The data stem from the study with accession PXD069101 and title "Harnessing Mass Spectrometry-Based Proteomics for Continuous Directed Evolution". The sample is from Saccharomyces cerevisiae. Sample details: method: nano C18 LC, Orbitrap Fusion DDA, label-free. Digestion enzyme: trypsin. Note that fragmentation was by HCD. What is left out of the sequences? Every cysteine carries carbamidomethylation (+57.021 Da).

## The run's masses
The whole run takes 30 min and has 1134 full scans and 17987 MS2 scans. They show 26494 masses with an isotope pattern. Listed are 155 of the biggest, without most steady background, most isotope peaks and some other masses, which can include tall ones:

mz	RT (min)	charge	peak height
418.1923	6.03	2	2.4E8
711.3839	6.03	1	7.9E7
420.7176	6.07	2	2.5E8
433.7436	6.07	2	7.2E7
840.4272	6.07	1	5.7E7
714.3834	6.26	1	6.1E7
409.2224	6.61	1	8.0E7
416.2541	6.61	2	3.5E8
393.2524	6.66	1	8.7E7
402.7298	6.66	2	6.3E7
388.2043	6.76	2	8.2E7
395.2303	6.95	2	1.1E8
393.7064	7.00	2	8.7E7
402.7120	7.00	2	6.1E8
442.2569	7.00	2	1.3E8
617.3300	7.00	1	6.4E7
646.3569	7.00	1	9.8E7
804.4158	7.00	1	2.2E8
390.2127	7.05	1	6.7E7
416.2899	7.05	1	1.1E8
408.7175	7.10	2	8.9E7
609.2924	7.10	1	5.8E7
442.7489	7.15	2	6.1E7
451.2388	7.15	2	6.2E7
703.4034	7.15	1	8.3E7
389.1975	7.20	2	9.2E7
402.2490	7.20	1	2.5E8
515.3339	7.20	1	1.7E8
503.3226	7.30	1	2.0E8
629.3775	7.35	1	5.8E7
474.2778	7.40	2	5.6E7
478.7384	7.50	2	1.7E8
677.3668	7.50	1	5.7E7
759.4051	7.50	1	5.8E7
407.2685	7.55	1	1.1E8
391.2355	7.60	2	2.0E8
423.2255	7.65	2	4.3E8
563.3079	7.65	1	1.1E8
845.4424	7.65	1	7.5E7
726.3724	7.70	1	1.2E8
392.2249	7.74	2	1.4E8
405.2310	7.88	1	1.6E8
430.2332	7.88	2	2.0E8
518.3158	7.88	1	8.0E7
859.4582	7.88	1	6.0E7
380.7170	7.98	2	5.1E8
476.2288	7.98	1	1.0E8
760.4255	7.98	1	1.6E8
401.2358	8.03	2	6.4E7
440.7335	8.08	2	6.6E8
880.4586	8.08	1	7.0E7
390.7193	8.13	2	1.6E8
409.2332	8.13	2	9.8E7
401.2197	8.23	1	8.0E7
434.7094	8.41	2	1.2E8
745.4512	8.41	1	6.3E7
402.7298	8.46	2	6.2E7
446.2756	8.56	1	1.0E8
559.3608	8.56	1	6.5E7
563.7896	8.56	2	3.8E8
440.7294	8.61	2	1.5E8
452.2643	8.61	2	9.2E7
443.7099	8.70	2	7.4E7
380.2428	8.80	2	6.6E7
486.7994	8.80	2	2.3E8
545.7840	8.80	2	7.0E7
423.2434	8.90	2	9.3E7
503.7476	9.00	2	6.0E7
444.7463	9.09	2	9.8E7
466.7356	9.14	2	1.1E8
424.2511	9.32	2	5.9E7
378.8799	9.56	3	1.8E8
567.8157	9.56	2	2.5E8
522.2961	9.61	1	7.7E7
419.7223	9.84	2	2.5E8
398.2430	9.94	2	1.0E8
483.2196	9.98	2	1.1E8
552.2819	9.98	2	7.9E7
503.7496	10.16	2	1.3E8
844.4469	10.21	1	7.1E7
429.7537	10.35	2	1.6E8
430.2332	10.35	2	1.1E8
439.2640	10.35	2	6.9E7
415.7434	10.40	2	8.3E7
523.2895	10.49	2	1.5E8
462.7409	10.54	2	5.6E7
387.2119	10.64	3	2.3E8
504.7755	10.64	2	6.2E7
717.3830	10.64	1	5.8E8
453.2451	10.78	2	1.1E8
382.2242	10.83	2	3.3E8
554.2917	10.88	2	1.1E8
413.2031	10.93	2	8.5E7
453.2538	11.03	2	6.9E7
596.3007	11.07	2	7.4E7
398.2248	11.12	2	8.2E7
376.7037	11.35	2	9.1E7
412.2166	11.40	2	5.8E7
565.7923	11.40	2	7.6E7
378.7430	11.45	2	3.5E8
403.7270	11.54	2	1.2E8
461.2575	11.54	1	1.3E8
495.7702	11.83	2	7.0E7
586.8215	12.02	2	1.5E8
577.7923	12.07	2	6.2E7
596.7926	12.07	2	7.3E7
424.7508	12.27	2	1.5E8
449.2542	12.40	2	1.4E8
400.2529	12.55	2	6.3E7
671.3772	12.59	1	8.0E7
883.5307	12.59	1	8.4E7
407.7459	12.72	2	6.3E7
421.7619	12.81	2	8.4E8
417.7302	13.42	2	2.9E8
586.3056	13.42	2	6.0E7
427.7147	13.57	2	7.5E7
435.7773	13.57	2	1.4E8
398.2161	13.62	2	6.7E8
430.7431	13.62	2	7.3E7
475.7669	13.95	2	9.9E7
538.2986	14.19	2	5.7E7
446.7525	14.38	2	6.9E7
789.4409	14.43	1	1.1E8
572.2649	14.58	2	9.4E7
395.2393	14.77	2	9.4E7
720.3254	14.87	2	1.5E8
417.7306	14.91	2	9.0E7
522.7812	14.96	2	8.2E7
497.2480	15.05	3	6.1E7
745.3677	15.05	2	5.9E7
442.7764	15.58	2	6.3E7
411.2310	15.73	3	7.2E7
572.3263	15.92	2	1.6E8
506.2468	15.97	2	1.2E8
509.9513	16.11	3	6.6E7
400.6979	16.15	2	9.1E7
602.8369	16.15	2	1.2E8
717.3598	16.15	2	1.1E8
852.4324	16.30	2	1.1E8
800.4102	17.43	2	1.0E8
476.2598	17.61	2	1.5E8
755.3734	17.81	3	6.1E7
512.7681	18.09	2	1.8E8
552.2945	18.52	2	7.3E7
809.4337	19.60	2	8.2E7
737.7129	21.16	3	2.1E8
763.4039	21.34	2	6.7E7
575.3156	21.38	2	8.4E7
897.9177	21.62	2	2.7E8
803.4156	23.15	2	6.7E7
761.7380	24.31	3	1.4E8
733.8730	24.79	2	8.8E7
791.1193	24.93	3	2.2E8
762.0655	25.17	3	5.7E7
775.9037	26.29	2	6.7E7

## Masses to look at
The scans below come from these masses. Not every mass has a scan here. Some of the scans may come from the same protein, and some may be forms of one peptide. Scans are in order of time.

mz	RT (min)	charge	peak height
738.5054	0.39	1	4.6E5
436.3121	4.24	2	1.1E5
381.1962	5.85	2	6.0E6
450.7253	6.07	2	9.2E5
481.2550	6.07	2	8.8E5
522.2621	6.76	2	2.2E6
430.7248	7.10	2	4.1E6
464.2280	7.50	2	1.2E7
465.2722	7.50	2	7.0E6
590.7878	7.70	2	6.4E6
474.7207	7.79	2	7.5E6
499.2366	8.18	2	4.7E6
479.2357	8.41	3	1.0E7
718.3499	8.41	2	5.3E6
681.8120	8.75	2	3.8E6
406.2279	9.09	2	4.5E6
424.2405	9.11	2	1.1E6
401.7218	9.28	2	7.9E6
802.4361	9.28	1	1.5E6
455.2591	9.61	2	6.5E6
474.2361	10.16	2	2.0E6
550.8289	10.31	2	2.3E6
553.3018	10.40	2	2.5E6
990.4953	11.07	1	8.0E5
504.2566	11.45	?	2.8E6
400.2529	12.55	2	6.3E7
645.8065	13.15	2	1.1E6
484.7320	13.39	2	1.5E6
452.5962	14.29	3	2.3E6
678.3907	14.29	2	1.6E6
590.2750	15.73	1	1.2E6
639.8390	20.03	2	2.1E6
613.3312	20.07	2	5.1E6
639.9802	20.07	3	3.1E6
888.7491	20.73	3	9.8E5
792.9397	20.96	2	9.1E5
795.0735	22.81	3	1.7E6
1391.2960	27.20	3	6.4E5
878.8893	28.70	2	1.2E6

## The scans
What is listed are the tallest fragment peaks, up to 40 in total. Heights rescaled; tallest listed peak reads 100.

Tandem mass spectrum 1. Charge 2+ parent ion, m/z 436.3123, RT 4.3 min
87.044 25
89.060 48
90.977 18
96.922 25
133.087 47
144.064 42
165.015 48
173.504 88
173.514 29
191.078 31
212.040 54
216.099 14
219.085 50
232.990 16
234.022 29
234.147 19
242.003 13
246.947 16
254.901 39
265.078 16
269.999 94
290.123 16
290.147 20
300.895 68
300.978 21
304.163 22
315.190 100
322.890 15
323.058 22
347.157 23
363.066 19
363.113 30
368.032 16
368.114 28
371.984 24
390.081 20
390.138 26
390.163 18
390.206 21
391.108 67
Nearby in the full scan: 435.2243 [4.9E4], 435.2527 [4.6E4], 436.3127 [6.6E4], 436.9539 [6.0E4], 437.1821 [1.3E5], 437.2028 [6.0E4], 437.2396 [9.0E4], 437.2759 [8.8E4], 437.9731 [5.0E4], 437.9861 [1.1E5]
Best hit: unidentified

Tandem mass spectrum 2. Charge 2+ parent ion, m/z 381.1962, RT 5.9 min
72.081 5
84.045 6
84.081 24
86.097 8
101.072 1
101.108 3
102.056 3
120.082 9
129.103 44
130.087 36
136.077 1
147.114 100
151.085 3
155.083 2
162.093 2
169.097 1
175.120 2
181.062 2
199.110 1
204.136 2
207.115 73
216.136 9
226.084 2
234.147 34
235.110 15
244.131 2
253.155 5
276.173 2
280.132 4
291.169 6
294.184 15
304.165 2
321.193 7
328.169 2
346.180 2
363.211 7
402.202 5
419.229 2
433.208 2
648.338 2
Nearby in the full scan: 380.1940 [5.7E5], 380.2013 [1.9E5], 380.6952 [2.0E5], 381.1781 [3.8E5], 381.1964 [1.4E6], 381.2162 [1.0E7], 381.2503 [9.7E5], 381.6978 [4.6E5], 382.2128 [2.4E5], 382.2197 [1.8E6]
Best hit: ENVQSGK
Estimated probability: 95%
Ion assignments:
147.114	y1
204.136	y2
291.169	y3
419.229	y4
129.103	y1-H2O
130.087	y1-NH3
402.202	y4-NH3
226.084	b2-H2O
102.056	a1
72.081	imm V
84.045	imm E-H2O
84.081	imm K-NH3
101.072	imm Q
101.108	imm K

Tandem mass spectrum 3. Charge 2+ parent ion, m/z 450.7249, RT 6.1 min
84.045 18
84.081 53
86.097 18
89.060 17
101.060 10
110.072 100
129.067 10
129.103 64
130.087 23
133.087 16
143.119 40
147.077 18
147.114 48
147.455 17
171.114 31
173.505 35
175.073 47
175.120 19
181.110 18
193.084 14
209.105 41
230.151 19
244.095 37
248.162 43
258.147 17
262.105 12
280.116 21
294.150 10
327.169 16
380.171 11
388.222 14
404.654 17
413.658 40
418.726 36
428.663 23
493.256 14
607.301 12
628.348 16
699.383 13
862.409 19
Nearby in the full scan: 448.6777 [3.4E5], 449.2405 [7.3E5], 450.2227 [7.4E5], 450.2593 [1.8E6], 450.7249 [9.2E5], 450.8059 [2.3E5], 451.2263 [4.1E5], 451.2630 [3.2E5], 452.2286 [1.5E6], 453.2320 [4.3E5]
Best hit: HAGNLNM[+15.9949]K
Estimated probability: 99%
Ion assignments:
147.114	y1
294.150	y2
209.105	b2
380.171	b4
493.256	b5
607.301	b6
129.103	y1-H2O
130.087	y1-NH3
230.151	y2-CH4SO
628.348	y6-CH4SO
699.383	y7-CH4SO
181.110	a2
418.726	p-CH4SO(2+)
84.081	imm K-NH3
86.097	imm L/I
110.072	imm H

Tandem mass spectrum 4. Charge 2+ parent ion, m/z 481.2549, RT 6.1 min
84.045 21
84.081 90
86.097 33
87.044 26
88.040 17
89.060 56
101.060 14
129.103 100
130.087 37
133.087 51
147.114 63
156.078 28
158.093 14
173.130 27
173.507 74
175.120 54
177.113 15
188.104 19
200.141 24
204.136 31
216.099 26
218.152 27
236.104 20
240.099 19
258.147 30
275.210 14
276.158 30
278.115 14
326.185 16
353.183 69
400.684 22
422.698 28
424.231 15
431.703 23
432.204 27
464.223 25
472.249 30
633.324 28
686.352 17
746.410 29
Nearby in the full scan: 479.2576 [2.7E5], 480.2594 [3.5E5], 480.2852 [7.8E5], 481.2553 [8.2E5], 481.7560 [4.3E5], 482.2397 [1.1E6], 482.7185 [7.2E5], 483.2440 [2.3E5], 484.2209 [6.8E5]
Best hit: NTINKDEK
Estimated probability: 98%
Ion assignments:
147.114	y1
276.158	y2
633.324	y5
746.410	y6
424.231	y7(2+)
216.099	b2
686.352	b6
129.103	y1-H2O
130.087	y1-NH3
258.147	y2-H2O
188.104	a2
472.249	p-H2O(2+)
84.045	imm E-H2O
84.081	imm K-NH3
86.097	imm L/I
88.040	imm D

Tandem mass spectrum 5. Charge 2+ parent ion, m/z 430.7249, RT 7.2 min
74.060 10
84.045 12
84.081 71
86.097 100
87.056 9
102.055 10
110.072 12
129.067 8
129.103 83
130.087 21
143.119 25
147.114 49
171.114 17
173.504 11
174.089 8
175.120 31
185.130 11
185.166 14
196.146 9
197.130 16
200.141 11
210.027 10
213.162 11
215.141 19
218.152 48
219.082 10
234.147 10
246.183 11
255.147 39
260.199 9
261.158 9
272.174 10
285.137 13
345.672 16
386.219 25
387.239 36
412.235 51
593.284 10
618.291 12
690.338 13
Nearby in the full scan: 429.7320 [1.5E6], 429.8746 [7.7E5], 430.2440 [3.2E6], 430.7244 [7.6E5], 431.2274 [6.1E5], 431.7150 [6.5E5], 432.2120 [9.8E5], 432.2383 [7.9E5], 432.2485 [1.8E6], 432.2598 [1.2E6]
Best hit: AVPTEESK
Estimated probability: 60%
Alternative assignments: another sequence or form (40%)
Ion assignments:
147.114	y1
234.147	y2
593.284	y5
690.338	y6
345.672	y6(2+)
171.114	b2
129.103	y1-H2O
130.087	y1-NH3
143.119	a2
74.060	imm T
84.045	imm E-H2O
84.081	imm K-NH3
102.055	imm E

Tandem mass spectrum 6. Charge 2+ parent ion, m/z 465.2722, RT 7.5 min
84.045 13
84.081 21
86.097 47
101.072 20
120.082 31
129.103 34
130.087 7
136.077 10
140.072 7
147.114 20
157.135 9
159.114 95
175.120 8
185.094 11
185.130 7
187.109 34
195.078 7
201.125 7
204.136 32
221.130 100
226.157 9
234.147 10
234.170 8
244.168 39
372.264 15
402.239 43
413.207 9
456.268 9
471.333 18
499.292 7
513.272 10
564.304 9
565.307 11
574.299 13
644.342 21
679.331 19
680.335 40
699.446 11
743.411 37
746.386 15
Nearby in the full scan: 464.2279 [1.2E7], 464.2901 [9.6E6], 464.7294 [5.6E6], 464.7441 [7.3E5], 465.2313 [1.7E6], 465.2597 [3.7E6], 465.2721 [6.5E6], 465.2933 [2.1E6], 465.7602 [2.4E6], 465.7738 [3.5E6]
Best hit: ETDIVKPK
Estimated probability: 99%
Ion assignments:
147.114	y1
244.168	y2
372.264	y3
471.333	y4
699.446	y6
129.103	y1-H2O
130.087	y1-NH3
226.157	y2-H2O
456.268	p-H2O(2+)
84.045	imm E-H2O
84.081	imm K-NH3
86.097	imm L/I

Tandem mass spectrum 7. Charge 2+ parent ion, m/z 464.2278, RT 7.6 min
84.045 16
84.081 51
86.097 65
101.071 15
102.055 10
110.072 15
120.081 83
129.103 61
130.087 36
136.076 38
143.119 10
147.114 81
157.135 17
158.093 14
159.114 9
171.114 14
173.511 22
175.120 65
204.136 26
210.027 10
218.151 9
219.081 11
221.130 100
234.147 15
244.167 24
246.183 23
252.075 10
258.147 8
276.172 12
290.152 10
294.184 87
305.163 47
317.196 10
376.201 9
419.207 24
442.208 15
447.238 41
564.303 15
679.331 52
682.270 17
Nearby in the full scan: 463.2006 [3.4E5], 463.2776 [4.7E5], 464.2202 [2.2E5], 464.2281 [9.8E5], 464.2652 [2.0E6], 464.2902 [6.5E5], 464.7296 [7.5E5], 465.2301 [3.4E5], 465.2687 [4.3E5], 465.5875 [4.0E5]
Best hit: TFDTTQSK
Estimated probability: 98%
Ion assignments:
147.114	y1
234.147	y2
564.303	y5
679.331	y6
129.103	y1-H2O
130.087	y1-NH3
221.130	a2
84.045	imm Q-NH3
84.081	imm K-NH3
101.071	imm Q
120.081	imm F

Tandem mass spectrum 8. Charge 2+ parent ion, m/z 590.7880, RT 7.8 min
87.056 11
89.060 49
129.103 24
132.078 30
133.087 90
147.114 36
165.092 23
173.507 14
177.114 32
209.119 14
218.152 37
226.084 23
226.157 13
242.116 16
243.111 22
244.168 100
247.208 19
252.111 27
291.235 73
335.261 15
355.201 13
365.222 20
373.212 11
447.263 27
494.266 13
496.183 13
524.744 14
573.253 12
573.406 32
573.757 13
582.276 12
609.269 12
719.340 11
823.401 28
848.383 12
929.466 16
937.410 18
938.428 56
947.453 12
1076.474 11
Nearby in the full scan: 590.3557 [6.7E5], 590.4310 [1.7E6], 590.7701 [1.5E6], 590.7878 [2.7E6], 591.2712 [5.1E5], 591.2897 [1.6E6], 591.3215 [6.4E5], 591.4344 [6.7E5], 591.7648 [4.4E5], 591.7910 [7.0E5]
Best hit: NHDEIVNDPK
Estimated probability: 99%
Ion assignments:
147.114	y1
244.168	y2
929.466	y8
252.111	b2
496.183	b4
609.269	b5
937.410	b8
129.103	y1-H2O
226.157	y2-H2O
87.056	a1
582.276	p-NH3(2+)

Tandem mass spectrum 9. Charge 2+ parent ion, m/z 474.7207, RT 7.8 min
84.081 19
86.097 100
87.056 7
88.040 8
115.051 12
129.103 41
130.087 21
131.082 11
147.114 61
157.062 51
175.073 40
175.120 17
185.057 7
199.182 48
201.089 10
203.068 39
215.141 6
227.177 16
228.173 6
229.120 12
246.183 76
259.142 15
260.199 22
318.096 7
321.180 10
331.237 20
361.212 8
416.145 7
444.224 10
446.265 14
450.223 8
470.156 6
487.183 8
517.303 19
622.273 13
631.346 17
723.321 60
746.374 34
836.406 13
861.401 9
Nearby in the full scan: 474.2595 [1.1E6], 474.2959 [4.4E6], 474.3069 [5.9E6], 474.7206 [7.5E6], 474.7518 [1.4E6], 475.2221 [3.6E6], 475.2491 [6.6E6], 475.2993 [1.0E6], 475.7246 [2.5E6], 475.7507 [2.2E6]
Best hit: SDDNADALK
Estimated probability: 99%
Ion assignments:
147.114	y1
260.199	y2
331.237	y3
446.265	y4
517.303	y5
631.346	y6
746.374	y7
861.401	y8
203.068	b2
318.096	b3
129.103	y1-H2O
130.087	y1-NH3
185.057	b2-H2O
175.073	a2
416.145	int DDNA
84.081	imm K-NH3
86.097	imm L/I
87.056	imm N
88.040	imm D

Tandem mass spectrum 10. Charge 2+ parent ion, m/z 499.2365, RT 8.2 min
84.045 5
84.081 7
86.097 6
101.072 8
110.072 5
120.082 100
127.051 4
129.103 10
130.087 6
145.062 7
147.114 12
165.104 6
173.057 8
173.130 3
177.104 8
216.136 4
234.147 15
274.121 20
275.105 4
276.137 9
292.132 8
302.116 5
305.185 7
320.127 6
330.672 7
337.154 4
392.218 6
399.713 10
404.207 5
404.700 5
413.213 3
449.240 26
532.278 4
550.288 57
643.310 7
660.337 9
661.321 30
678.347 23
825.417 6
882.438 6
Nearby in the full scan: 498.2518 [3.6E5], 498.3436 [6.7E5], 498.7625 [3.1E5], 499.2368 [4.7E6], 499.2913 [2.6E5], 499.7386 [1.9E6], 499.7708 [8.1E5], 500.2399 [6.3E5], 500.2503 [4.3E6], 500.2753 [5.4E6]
Best hit: N[+0.9840]GFQTGSASK
Estimated probability: 99%
Ion assignments:
147.114	y1
234.147	y2
305.185	y3
392.218	y4
449.240	y5
550.288	y6
678.347	y7
825.417	y8
413.213	y8(2+)
882.438	y9
173.057	b2
320.127	b3
129.103	y1-H2O
130.087	y1-NH3
216.136	y2-H2O
532.278	y6-H2O
660.337	y7-H2O
661.321	y7-NH3
330.672	y7-H2O(2+)
404.207	y8-H2O(2+)
404.700	y8-NH3(2+)
302.116	b3-H2O
145.062	a2
292.132	a3
276.137	int FQ
84.045	imm Q-NH3
84.081	imm K-NH3
101.072	imm Q
120.082	imm F

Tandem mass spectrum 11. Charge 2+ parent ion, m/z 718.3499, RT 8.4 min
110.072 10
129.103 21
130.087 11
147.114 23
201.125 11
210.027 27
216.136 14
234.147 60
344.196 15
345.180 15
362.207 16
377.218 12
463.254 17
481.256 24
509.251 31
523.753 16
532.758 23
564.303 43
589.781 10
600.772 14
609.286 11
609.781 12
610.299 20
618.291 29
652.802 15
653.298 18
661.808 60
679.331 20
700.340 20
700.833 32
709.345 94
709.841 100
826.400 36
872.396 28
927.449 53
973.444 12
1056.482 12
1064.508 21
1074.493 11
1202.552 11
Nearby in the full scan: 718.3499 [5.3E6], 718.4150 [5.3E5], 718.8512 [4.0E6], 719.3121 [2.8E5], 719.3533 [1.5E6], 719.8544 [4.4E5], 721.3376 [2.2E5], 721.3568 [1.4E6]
Against scan 7, this peptide measures about 508.24 Da heavier. Shared peaks include scan 7's y1, y2, y5 and y6.
Best hit: LSGNHTFDTTQSK
Estimated probability: 99%
Ion assignments:
147.114	y1
234.147	y2
362.207	y3
463.254	y4
564.303	y5
679.331	y6
826.400	y7
927.449	y8
1064.508	y9
532.758	y9(2+)
589.781	y10(2+)
618.291	y11(2+)
661.808	y12(2+)
201.125	b2
509.251	b5
610.299	b6
872.396	b8
973.444	b9
1074.493	b10
1202.552	b11
129.103	y1-H2O
130.087	y1-NH3
216.136	y2-H2O
344.196	y3-H2O
345.180	y3-NH3
523.753	y9-H2O(2+)
609.286	y11-H2O(2+)
609.781	y11-NH3(2+)
652.802	y12-H2O(2+)
653.298	y12-NH3(2+)
1056.482	b10-H2O
481.256	a5
709.345	p-H2O(2+)
709.841	p-NH3(2+)
110.072	imm H

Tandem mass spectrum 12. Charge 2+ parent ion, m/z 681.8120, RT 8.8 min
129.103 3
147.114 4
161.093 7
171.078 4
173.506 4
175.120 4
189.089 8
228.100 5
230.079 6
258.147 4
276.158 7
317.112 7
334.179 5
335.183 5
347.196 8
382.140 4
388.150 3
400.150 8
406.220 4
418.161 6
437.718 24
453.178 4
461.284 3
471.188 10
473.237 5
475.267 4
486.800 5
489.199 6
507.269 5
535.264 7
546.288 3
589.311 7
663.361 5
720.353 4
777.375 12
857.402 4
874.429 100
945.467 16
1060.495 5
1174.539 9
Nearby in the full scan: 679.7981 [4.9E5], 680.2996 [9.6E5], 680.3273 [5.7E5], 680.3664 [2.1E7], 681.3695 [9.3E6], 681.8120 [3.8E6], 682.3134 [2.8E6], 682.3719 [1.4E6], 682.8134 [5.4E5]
Best hit: TSGGDAPGMNSNVR
Estimated probability: 99%
Ion assignments:
175.120	y1
475.267	y4
589.311	y5
720.353	y6
777.375	y7
874.429	y8
437.718	y8(2+)
945.467	y9
473.237	y9(2+)
1060.495	y10
1174.539	y12
189.089	b2
418.161	b5
489.199	b6
857.402	y8-NH3
171.078	b2-H2O
228.100	b3-H2O
400.150	b5-H2O
471.188	b6-H2O
161.093	a2
230.079	int GGD
317.112	int SGGD

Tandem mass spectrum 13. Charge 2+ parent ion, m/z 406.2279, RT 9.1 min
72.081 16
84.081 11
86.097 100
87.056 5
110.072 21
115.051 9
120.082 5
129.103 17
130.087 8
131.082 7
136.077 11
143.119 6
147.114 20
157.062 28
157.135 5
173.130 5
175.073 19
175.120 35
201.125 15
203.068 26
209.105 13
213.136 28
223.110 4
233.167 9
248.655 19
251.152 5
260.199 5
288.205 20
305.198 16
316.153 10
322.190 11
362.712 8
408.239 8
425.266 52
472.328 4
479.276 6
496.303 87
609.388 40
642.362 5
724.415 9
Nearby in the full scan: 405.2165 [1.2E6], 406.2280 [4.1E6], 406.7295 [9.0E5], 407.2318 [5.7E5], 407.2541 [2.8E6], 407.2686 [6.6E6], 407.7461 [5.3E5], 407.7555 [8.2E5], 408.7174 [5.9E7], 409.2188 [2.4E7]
Best hit: SDLAHLR
Estimated probability: 99%
Ion assignments:
175.120	y1
288.205	y2
425.266	y3
496.303	y4
248.655	y4(2+)
609.388	y5
305.198	y5(2+)
724.415	y6
362.712	y6(2+)
203.068	b2
316.153	b3
408.239	y3-NH3
479.276	y4-NH3
175.073	a2
209.105	int AH
251.152	int HL
322.190	int LAH
86.097	imm L/I
110.072	imm H

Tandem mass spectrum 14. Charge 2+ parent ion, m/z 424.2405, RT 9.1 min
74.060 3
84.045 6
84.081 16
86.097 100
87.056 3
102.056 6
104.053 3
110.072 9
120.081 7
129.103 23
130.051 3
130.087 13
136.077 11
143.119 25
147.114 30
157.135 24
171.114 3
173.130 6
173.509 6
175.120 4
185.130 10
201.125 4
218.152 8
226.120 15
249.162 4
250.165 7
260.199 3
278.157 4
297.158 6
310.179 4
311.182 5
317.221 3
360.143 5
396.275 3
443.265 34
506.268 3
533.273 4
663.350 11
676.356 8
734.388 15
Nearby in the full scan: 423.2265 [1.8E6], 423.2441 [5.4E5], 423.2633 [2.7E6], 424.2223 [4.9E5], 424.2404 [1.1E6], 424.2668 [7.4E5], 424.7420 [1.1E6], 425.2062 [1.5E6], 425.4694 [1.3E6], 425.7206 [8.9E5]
Best hit: IAGYPQAK
Estimated probability: 99%
Ion assignments:
147.114	y1
218.152	y2
443.265	y4
663.350	y6
734.388	y7
185.130	b2
129.103	y1-H2O
130.087	y1-NH3
201.125	y2-NH3
157.135	a2
226.120	int PQ
297.158	int PQA
84.045	imm Q-NH3
84.081	imm K-NH3
86.097	imm L/I
136.077	imm Y

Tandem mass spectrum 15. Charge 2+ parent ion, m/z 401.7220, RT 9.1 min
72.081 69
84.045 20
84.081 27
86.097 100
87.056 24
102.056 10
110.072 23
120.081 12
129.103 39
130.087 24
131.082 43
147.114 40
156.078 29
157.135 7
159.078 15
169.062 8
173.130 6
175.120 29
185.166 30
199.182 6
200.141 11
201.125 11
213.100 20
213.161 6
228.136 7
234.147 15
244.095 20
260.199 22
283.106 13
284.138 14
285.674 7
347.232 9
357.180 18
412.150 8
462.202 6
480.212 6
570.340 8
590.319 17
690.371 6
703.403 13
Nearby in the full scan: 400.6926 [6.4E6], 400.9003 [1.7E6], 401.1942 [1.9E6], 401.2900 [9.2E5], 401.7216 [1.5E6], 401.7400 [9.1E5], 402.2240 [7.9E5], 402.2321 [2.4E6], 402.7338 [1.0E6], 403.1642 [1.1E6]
Best hit: EGNEILK
Estimated probability: 90%
Ion assignments:
147.114	y1
260.199	y2
129.103	y1-H2O
130.087	y1-NH3
169.062	b2-H2O
283.106	b3-H2O
412.150	b4-H2O
102.056	a1
159.078	a2
84.045	imm E-H2O
84.081	imm K-NH3
86.097	imm L/I
87.056	imm N

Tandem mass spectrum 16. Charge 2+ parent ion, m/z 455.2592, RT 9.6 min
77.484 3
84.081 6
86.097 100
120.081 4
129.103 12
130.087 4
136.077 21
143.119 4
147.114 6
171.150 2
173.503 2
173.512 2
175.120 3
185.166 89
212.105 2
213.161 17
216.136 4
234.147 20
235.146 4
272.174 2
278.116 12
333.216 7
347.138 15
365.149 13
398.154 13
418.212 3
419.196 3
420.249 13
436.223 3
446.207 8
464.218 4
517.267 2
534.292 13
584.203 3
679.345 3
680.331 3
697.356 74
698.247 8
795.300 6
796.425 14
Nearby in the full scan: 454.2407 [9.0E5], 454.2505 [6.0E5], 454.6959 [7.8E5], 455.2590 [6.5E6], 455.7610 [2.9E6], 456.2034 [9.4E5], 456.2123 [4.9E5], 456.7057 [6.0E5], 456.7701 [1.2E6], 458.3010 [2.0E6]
Best hit: LVYNSVSK
Estimated probability: 99%
Ion assignments:
147.114	y1
234.147	y2
333.216	y3
420.249	y4
534.292	y5
697.356	y6
796.425	y7
213.161	b2
129.103	y1-H2O
130.087	y1-NH3
216.136	y2-H2O
517.267	y5-NH3
679.345	y6-H2O
680.331	y6-NH3
185.166	a2
278.116	int YN
347.138	int YNS-H2O
365.149	int YNS
464.218	int VYNS
84.081	imm K-NH3
86.097	imm L/I
136.077	imm Y

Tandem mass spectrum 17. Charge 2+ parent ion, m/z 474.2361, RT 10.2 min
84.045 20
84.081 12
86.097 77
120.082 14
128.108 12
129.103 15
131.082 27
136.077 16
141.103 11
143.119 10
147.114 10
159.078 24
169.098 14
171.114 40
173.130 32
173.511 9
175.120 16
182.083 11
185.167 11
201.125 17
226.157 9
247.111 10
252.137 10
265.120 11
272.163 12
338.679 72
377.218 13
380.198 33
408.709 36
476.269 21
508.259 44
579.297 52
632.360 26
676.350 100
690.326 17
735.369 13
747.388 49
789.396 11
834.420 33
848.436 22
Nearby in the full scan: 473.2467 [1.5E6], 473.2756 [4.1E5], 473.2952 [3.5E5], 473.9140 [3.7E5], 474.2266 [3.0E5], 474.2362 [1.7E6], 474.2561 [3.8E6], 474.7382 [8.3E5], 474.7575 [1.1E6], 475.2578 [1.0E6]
Best hit: SAVNWQDK
Estimated probability: 90%
Ion assignments:
147.114	y1
690.326	y5
789.396	y6
159.078	b2
129.103	y1-H2O
131.082	a2
84.045	imm Q-NH3
84.081	imm K-NH3

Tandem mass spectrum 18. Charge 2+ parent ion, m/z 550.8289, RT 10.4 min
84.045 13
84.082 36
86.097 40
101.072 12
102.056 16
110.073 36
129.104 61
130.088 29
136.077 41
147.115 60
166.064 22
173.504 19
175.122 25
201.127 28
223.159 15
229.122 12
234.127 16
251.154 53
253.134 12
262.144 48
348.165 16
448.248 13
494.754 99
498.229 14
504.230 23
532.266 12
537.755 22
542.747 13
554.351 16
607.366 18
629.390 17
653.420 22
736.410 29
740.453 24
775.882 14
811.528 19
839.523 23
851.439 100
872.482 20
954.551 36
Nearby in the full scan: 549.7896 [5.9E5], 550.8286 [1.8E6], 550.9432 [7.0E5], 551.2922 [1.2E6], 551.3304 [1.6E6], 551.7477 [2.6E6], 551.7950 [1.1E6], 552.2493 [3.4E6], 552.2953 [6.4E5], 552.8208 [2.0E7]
Best hit: RQGLVVSVDK
Estimated probability: 99%
Ion assignments:
147.115	y1
262.144	y2
448.248	y4
554.351	b5
653.420	b6
740.453	b7
839.523	b8
954.551	b9
129.104	y1-H2O
130.088	y1-NH3
811.528	a8
84.045	imm Q-NH3
84.082	imm K-NH3
86.097	imm L/I
101.072	imm Q

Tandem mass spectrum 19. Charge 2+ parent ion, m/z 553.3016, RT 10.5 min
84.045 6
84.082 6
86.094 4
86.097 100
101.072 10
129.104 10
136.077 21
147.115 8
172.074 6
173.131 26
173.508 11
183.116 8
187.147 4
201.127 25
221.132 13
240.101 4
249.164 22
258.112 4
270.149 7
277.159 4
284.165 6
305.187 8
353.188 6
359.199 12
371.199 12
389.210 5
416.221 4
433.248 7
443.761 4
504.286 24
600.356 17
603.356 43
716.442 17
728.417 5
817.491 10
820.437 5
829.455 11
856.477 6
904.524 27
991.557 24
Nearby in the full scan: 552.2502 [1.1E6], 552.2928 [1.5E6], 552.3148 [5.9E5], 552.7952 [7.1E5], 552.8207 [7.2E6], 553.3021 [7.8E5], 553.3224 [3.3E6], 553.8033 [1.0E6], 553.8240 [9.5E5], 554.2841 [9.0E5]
Best hit: YIAAQTVPDK
Estimated probability: 90%
Ion assignments:
147.115	y1
359.199	y3
829.455	y8
277.159	b2
129.104	y1-H2O
371.199	y7-NH3(2+)
249.164	a2
84.045	imm Q-NH3
84.082	imm K-NH3
86.097	imm L/I
101.072	imm Q
136.077	imm Y

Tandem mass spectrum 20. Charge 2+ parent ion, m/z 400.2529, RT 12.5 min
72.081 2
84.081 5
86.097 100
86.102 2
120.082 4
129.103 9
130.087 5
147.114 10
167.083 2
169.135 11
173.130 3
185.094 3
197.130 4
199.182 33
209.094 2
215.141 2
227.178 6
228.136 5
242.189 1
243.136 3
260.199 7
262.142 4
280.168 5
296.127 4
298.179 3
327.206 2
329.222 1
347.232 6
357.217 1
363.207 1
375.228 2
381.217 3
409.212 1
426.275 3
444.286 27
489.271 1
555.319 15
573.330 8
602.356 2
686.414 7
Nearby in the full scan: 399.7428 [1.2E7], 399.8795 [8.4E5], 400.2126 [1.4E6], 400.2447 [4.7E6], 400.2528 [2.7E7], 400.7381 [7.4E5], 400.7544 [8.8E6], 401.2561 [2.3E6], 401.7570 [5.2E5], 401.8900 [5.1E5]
Best hit: LIEISPK
Estimated probability: 80%
Alternative assignments: IIPTLDK (15%)
Ion assignments (top candidate):
147.114	y1
444.286	y4
573.330	y5
686.414	y6
227.178	b2
129.103	y1-H2O
130.087	y1-NH3
426.275	y4-H2O
555.319	y5-H2O
199.182	a2
167.083	int SP-H2O
185.094	int SP
215.141	int IE-CO
243.136	int IE
280.168	int ISP-H2O
298.179	int ISP
84.081	imm K-NH3
86.097	imm L/I

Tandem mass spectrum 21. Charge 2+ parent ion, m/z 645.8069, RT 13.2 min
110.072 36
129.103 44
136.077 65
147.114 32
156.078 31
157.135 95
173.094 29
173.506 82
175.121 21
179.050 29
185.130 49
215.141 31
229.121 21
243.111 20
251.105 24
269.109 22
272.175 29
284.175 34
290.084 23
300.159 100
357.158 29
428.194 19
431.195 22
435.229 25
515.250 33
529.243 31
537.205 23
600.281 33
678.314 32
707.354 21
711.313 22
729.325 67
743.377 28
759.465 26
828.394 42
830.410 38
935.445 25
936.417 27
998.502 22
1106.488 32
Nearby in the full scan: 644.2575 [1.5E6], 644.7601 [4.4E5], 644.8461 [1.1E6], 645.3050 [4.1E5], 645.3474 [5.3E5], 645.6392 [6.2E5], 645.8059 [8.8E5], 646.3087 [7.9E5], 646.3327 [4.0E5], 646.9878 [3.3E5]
Best hit: AIDYVEATANSH
Estimated probability: 99%
Ion assignments:
156.078	y1
243.111	y2
357.158	y3
428.194	y4
529.243	y5
600.281	y6
729.325	y7
828.394	y8
1106.488	y10
185.130	b2
300.159	b3
711.313	y7-H2O
157.135	a2
173.094	int AT
229.121	int ID
110.072	imm H
136.077	imm Y

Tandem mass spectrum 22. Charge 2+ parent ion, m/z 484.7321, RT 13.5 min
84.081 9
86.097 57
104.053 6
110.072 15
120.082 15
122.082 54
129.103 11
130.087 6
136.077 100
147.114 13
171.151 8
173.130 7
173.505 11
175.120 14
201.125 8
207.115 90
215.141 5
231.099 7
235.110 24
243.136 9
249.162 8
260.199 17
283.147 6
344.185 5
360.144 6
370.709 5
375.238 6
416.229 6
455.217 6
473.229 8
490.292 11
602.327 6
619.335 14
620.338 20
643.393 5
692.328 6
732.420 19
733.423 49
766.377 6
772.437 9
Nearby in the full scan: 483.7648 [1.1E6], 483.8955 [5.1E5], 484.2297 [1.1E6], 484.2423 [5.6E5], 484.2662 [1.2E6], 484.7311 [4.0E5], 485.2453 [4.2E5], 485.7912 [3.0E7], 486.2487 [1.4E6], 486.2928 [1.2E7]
Best hit: MADVTFER
Estimated probability: 90%
Ion assignments:
175.120	y1
766.377	y6
104.053	imm M
120.082	imm F

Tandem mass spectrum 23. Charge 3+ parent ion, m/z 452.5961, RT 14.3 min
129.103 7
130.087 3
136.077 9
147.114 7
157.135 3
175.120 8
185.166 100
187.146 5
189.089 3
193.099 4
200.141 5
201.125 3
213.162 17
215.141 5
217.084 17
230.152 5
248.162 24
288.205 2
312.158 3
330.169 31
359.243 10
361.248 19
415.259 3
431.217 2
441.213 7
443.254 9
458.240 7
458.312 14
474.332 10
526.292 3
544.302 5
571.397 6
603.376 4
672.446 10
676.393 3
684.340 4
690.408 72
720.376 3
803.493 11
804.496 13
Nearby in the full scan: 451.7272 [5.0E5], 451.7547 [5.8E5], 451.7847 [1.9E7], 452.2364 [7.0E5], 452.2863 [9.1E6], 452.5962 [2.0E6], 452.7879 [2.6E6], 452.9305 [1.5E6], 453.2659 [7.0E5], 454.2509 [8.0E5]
Best hit: KTNNPETLVALR
Estimated probability: 99%
Ion assignments:
175.120	y1
288.205	y2
359.243	y3
458.312	y4
571.397	y5
672.446	y6
230.152	b2
458.240	b4
684.340	b6
441.213	b4-NH3

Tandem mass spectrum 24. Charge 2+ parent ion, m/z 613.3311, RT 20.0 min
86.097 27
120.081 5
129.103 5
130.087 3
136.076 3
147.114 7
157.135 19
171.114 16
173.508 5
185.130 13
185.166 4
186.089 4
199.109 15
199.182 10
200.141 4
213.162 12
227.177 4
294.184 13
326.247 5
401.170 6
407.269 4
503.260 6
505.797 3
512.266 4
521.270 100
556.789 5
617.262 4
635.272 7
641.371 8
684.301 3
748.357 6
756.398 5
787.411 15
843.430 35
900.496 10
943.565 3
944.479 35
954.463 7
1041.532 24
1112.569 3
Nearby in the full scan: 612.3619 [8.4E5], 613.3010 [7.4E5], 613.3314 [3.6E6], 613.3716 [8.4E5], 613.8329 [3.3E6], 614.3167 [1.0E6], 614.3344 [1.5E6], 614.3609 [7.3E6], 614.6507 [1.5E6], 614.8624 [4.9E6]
Best hit: IAPTSDSFIFK
Estimated probability: 99%
Ion assignments:
147.114	y1
294.184	y2
407.269	y3
641.371	y5
756.398	y6
843.430	y7
944.479	y8
1041.532	y9
521.270	y9(2+)
1112.569	y10
556.789	y10(2+)
185.130	b2
129.103	y1-H2O
130.087	y1-NH3
512.266	y9-H2O(2+)
157.135	a2
171.114	int PT-CO
199.109	int PT
401.170	int PTSD
635.272	int PTSDSF
86.097	imm L/I
120.081	imm F

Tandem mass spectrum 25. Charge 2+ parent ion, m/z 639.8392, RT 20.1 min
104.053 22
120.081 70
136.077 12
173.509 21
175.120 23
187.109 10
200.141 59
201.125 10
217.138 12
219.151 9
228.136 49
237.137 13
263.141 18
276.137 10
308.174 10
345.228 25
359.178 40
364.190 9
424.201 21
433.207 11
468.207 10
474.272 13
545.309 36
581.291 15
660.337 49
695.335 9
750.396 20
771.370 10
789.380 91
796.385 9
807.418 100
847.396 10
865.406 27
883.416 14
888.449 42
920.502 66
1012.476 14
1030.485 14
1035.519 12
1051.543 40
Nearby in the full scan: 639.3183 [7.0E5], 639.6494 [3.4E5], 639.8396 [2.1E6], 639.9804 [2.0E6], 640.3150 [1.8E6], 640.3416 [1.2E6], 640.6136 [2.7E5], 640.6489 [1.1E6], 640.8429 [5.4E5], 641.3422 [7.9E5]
Best hit: NLMLGGGYLGQR
Estimated probability: 90%
Ion assignments:
175.120	y1
750.396	y7
807.418	y8
920.502	y9
1051.543	y10
228.136	b2
359.178	b3
200.141	a2
104.053	imm M
136.077	imm Y

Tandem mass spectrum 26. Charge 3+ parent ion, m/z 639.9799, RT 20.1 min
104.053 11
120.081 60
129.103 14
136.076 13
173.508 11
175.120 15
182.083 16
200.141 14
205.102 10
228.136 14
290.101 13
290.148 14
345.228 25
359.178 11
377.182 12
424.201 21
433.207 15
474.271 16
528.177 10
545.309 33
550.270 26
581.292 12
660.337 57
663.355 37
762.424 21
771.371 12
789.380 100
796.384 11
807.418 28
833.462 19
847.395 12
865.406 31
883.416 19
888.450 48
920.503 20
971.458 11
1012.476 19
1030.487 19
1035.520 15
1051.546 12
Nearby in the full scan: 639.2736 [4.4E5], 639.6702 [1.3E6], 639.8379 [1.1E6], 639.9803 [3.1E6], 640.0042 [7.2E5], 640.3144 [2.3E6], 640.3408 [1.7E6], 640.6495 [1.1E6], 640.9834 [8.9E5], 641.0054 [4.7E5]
Best hit: VHACIGGTSFVEDAEGLR
Estimated probability: 99%
Ion assignments:
175.120	y1
345.228	y3
474.271	y4
545.309	y5
660.337	y6
789.380	y7
888.450	y8
1035.520	y9
581.292	b5
796.384	b8
883.416	b9
1030.487	b10
771.371	y7-H2O
865.406	b9-H2O
433.207	b9-H2O(2+)
1012.476	b10-H2O
228.136	int IGG
120.081	imm F

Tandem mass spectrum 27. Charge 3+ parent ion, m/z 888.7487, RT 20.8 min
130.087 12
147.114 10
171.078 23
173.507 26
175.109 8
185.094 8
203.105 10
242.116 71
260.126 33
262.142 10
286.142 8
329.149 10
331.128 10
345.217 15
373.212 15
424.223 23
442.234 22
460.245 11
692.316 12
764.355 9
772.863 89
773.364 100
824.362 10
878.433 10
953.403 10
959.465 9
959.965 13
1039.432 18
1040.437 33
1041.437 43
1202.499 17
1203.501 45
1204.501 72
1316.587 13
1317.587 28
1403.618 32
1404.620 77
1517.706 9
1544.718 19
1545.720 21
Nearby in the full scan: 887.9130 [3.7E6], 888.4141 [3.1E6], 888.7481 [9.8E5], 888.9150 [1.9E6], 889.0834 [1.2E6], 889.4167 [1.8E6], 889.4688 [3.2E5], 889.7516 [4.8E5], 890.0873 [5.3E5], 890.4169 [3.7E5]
Best hit: TTTNDVDYPIPPNHEMIFTTDDK
Estimated probability: 60%
Alternative assignments: another sequence or form (40%)
Ion assignments:
147.114	y1
262.142	y2
1544.718	y13
772.863	y13(2+)
959.465	y16(2+)
203.105	b2
130.087	y1-NH3
764.355	y13-NH3(2+)
185.094	b2-H2O
286.142	b3-H2O
175.109	a2
773.364	y13(2+) isotope
959.965	y16(2+) isotope
1545.720	y13 isotope

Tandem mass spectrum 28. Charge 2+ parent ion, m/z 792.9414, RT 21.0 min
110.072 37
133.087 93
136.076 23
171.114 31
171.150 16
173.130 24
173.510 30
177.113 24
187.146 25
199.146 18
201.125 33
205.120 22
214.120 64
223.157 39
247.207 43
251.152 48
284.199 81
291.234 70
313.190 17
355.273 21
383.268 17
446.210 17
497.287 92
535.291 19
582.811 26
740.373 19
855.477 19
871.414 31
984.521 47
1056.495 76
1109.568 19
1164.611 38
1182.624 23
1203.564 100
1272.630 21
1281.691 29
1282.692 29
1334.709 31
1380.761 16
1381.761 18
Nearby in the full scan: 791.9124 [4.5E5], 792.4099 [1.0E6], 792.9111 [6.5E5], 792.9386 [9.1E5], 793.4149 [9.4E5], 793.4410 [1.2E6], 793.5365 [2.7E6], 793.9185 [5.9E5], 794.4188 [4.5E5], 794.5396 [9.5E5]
Best hit: TVIFTHGVEPTVVVS
Estimated probability: 90%
Ion assignments:
205.120	y2
201.125	b2
855.477	b8
984.521	b9
1182.624	b11
1281.691	b12
1380.761	b13
1164.611	b11-H2O
582.811	b11-H2O(2+)
173.130	a2
110.072	imm H
1282.692	b12 isotope
1381.761	b13 isotope

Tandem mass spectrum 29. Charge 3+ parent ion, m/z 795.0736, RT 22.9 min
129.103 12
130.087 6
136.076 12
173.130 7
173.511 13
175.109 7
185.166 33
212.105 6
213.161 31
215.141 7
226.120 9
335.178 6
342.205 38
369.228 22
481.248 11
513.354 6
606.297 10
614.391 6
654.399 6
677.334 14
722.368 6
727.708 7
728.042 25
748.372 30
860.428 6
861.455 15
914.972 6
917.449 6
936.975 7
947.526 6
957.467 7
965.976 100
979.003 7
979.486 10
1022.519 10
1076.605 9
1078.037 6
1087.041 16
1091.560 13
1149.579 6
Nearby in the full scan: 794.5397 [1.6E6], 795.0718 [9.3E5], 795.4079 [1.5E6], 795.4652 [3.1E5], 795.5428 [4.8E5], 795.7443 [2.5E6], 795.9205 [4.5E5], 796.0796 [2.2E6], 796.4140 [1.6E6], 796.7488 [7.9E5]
Best hit: TTPQQWLALDHLSDTSGNGTLK
Estimated probability: 60%
Alternative assignments: another sequence or form (40%)
Ion assignments:
979.486	y10
129.103	y1-H2O
130.087	y1-NH3
606.297	y12-H2O(2+)
1022.519	b9-NH3
917.449	b17-H2O(2+)
175.109	a2

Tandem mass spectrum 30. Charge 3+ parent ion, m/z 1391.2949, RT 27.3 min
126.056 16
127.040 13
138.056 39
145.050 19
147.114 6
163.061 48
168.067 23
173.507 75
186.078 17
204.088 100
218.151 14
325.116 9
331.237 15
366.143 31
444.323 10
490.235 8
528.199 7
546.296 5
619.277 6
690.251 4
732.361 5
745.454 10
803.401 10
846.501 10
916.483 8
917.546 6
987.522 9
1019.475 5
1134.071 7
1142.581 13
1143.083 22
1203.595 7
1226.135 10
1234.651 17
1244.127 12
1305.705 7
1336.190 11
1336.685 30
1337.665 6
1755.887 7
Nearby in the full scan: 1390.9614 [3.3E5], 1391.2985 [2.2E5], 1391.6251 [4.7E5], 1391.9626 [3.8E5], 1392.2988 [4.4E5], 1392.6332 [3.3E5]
Best hit: LAPTYQELADTYANATSDVLIAK, glycosylated (about 1703 Da of glycan, composition uncertain), taking the precursor as the M+1 isotope peak
Estimated probability: 90%
Ion assignments:
147.114	y1
218.151	y2
331.237	y3
444.323	y4
745.454	y7
846.501	y8
917.546	y9
1142.581	y21(2+)
546.296	b5
803.401	b7
916.483	b8
987.522	b9
1203.595	b11
1134.071	y21-NH3(2+)
138.056	ox HexNAc fragment
168.067	ox HexNAc-2H2O
186.078	ox HexNAc-H2O
204.088	ox HexNAc
366.143	ox HexHexNAc
528.199	ox Hex2HexNAc
1234.651	Y0(2+)
1336.190	Y1(2+)
490.235	int PTYQ
619.277	int PTYQE
732.361	int PTYQEL
1143.083	y21(2+) isotope
1336.685	Y1(2+) isotope

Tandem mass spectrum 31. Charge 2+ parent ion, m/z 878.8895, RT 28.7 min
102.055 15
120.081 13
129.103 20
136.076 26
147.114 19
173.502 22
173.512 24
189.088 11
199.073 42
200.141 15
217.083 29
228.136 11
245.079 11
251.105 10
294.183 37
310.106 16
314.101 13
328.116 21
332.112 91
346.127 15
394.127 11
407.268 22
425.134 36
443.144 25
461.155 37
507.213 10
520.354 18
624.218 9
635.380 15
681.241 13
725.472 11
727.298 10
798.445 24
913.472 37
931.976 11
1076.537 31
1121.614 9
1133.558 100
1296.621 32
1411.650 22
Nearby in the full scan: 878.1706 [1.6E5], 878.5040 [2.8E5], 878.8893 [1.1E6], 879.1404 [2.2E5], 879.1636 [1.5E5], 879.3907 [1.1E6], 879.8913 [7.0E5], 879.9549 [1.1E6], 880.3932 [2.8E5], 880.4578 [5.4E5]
Best hit: [+42.0106]-SSEDYGYDYDLLFK
Estimated probability: 99%
Ion assignments:
147.114	y1
294.183	y2
407.268	y3
520.354	y4
635.380	y5
798.445	y6
913.472	y7
1076.537	y8
1133.558	y9
1296.621	y10
1411.650	y11
217.083	b2
346.127	b3
461.155	b4
624.218	b5
681.241	b6
129.103	y1-H2O
199.073	b2-H2O
328.116	b3-H2O
443.144	b4-H2O
102.055	a1
189.088	a2
245.079	int ED
314.101	int SED-H2O
332.112	int SED
394.127	int DYD
507.213	int DYDL
120.081	imm F
136.076	imm Y

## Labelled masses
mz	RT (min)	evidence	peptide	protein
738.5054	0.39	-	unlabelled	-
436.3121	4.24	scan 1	unlabelled	-
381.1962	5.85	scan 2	ENVQSGK	IMD3 (or a close relative)
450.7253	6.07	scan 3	HAGNLNM[+15.9949]K	PDI1
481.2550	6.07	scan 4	NTINKDEK	TOM70
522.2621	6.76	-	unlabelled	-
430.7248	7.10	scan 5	AVPTEESK (uncertain)	YPT31, if the peptide is right
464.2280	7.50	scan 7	TFDTTQSK	HXK1 (or a close relative)
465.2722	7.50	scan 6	ETDIVKPK	MBF1
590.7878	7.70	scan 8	NHDEIVNDPK	PDI1
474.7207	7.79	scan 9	SDDNADALK	ADK1
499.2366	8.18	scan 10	N[+0.9840]GFQTGSASK	RPL37A
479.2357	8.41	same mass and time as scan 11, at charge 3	LSGNHTFDTTQSK	HXK1
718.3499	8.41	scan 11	LSGNHTFDTTQSK	HXK1
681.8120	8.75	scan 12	TSGGDAPGMNSNVR	PFK2
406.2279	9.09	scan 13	SDLAHLR	YPT31 (or a close relative)
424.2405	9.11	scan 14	IAGYPQAK	YDL086W
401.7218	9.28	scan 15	EGNEILK	IMD3 (or a close relative)
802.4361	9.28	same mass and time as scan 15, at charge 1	EGNEILK	IMD3 (or a close relative)
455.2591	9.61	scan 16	LVYNSVSK	CAR1
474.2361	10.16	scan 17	SAVNWQDK	NAS6
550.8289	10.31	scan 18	RQGLVVSVDK	MBF1
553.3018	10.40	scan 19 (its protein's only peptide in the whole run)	YIAAQTVPDK	XPT1 (rests on one peptide)
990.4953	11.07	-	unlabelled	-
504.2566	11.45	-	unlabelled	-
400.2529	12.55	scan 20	LIEISPK (uncertain)	CDS1, if the peptide is right
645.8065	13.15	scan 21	AIDYVEATANSH	PFK2
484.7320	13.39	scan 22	MADVTFER	VAC8
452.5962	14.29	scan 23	KTNNPETLVALR	CDC19
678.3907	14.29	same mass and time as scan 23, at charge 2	KTNNPETLVALR	CDC19
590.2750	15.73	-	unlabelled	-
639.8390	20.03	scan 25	NLMLGGGYLGQR	MET5
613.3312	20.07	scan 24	IAPTSDSFIFK	MET5
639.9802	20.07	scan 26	VHACIGGTSFVEDAEGLR	TIF1
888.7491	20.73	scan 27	TTTNDVDYPIPPNHEMIFTTDDK (uncertain)	CDC19, if the peptide is right
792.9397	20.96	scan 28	TVIFTHGVEPTVVVS	ADO1
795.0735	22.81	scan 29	TTPQQWLALDHLSDTSGNGTLK (uncertain)	MET5, if the peptide is right
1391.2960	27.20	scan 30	LAPTYQELADTYANATSDVLIAK plus an N-glycan near 1703 Da; its composition is open, taking the precursor as the M+1 isotope peak	PDI1
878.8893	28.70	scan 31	[+42.0106]-SSEDYGYDYDLLFK	YPT31

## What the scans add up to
- Scans 2 and 15: 2 peptides of Inosine-5'-monophosphate dehydrogenase 3 (IMD3, P50095). These scans cover residues 199-205 and 489-495 of its 523 residues. Each could also come from a close relative.
- Scans 3, 8 and 30: 3 peptides of Protein disulfide-isomerase (PDI1, P17967). These scans cover residues 301-308, 385-394 and 412-434 of its 522 residues.
- Scans 6 and 18: 2 peptides of Multiprotein-bridging factor 1 (MBF1, O14467). These scans cover residues 37-46 and 68-75 of its 151 residues.
- Scans 7 and 11: 2 peptides of Hexokinase-1 (HXK1, P04806). These scans cover residues 99-111 of its 485 residues. 1 of the peptides could also come from a close relative.
- Scans 12 and 21: 2 peptides of ATP-dependent 6-phosphofructokinase subunit beta (PFK2, P16862). These scans cover residues 203-216 and 370-381 of its 959 residues.
- Scans 13 and 31: 2 peptides of GTP-binding protein YPT31/YPT8 (YPT31, P38555). These scans cover residues 2-15 and 128-134 of its 223 residues. 1 of the peptides could also come from a close relative. Scan 5 may belong here too.
- Scans 24 and 25: 2 peptides of Sulfite reductase [NADPH] subunit beta (MET5, P47169). These scans cover residues 465-475 and 1368-1379 of its 1442 residues. Scan 29 may belong here too.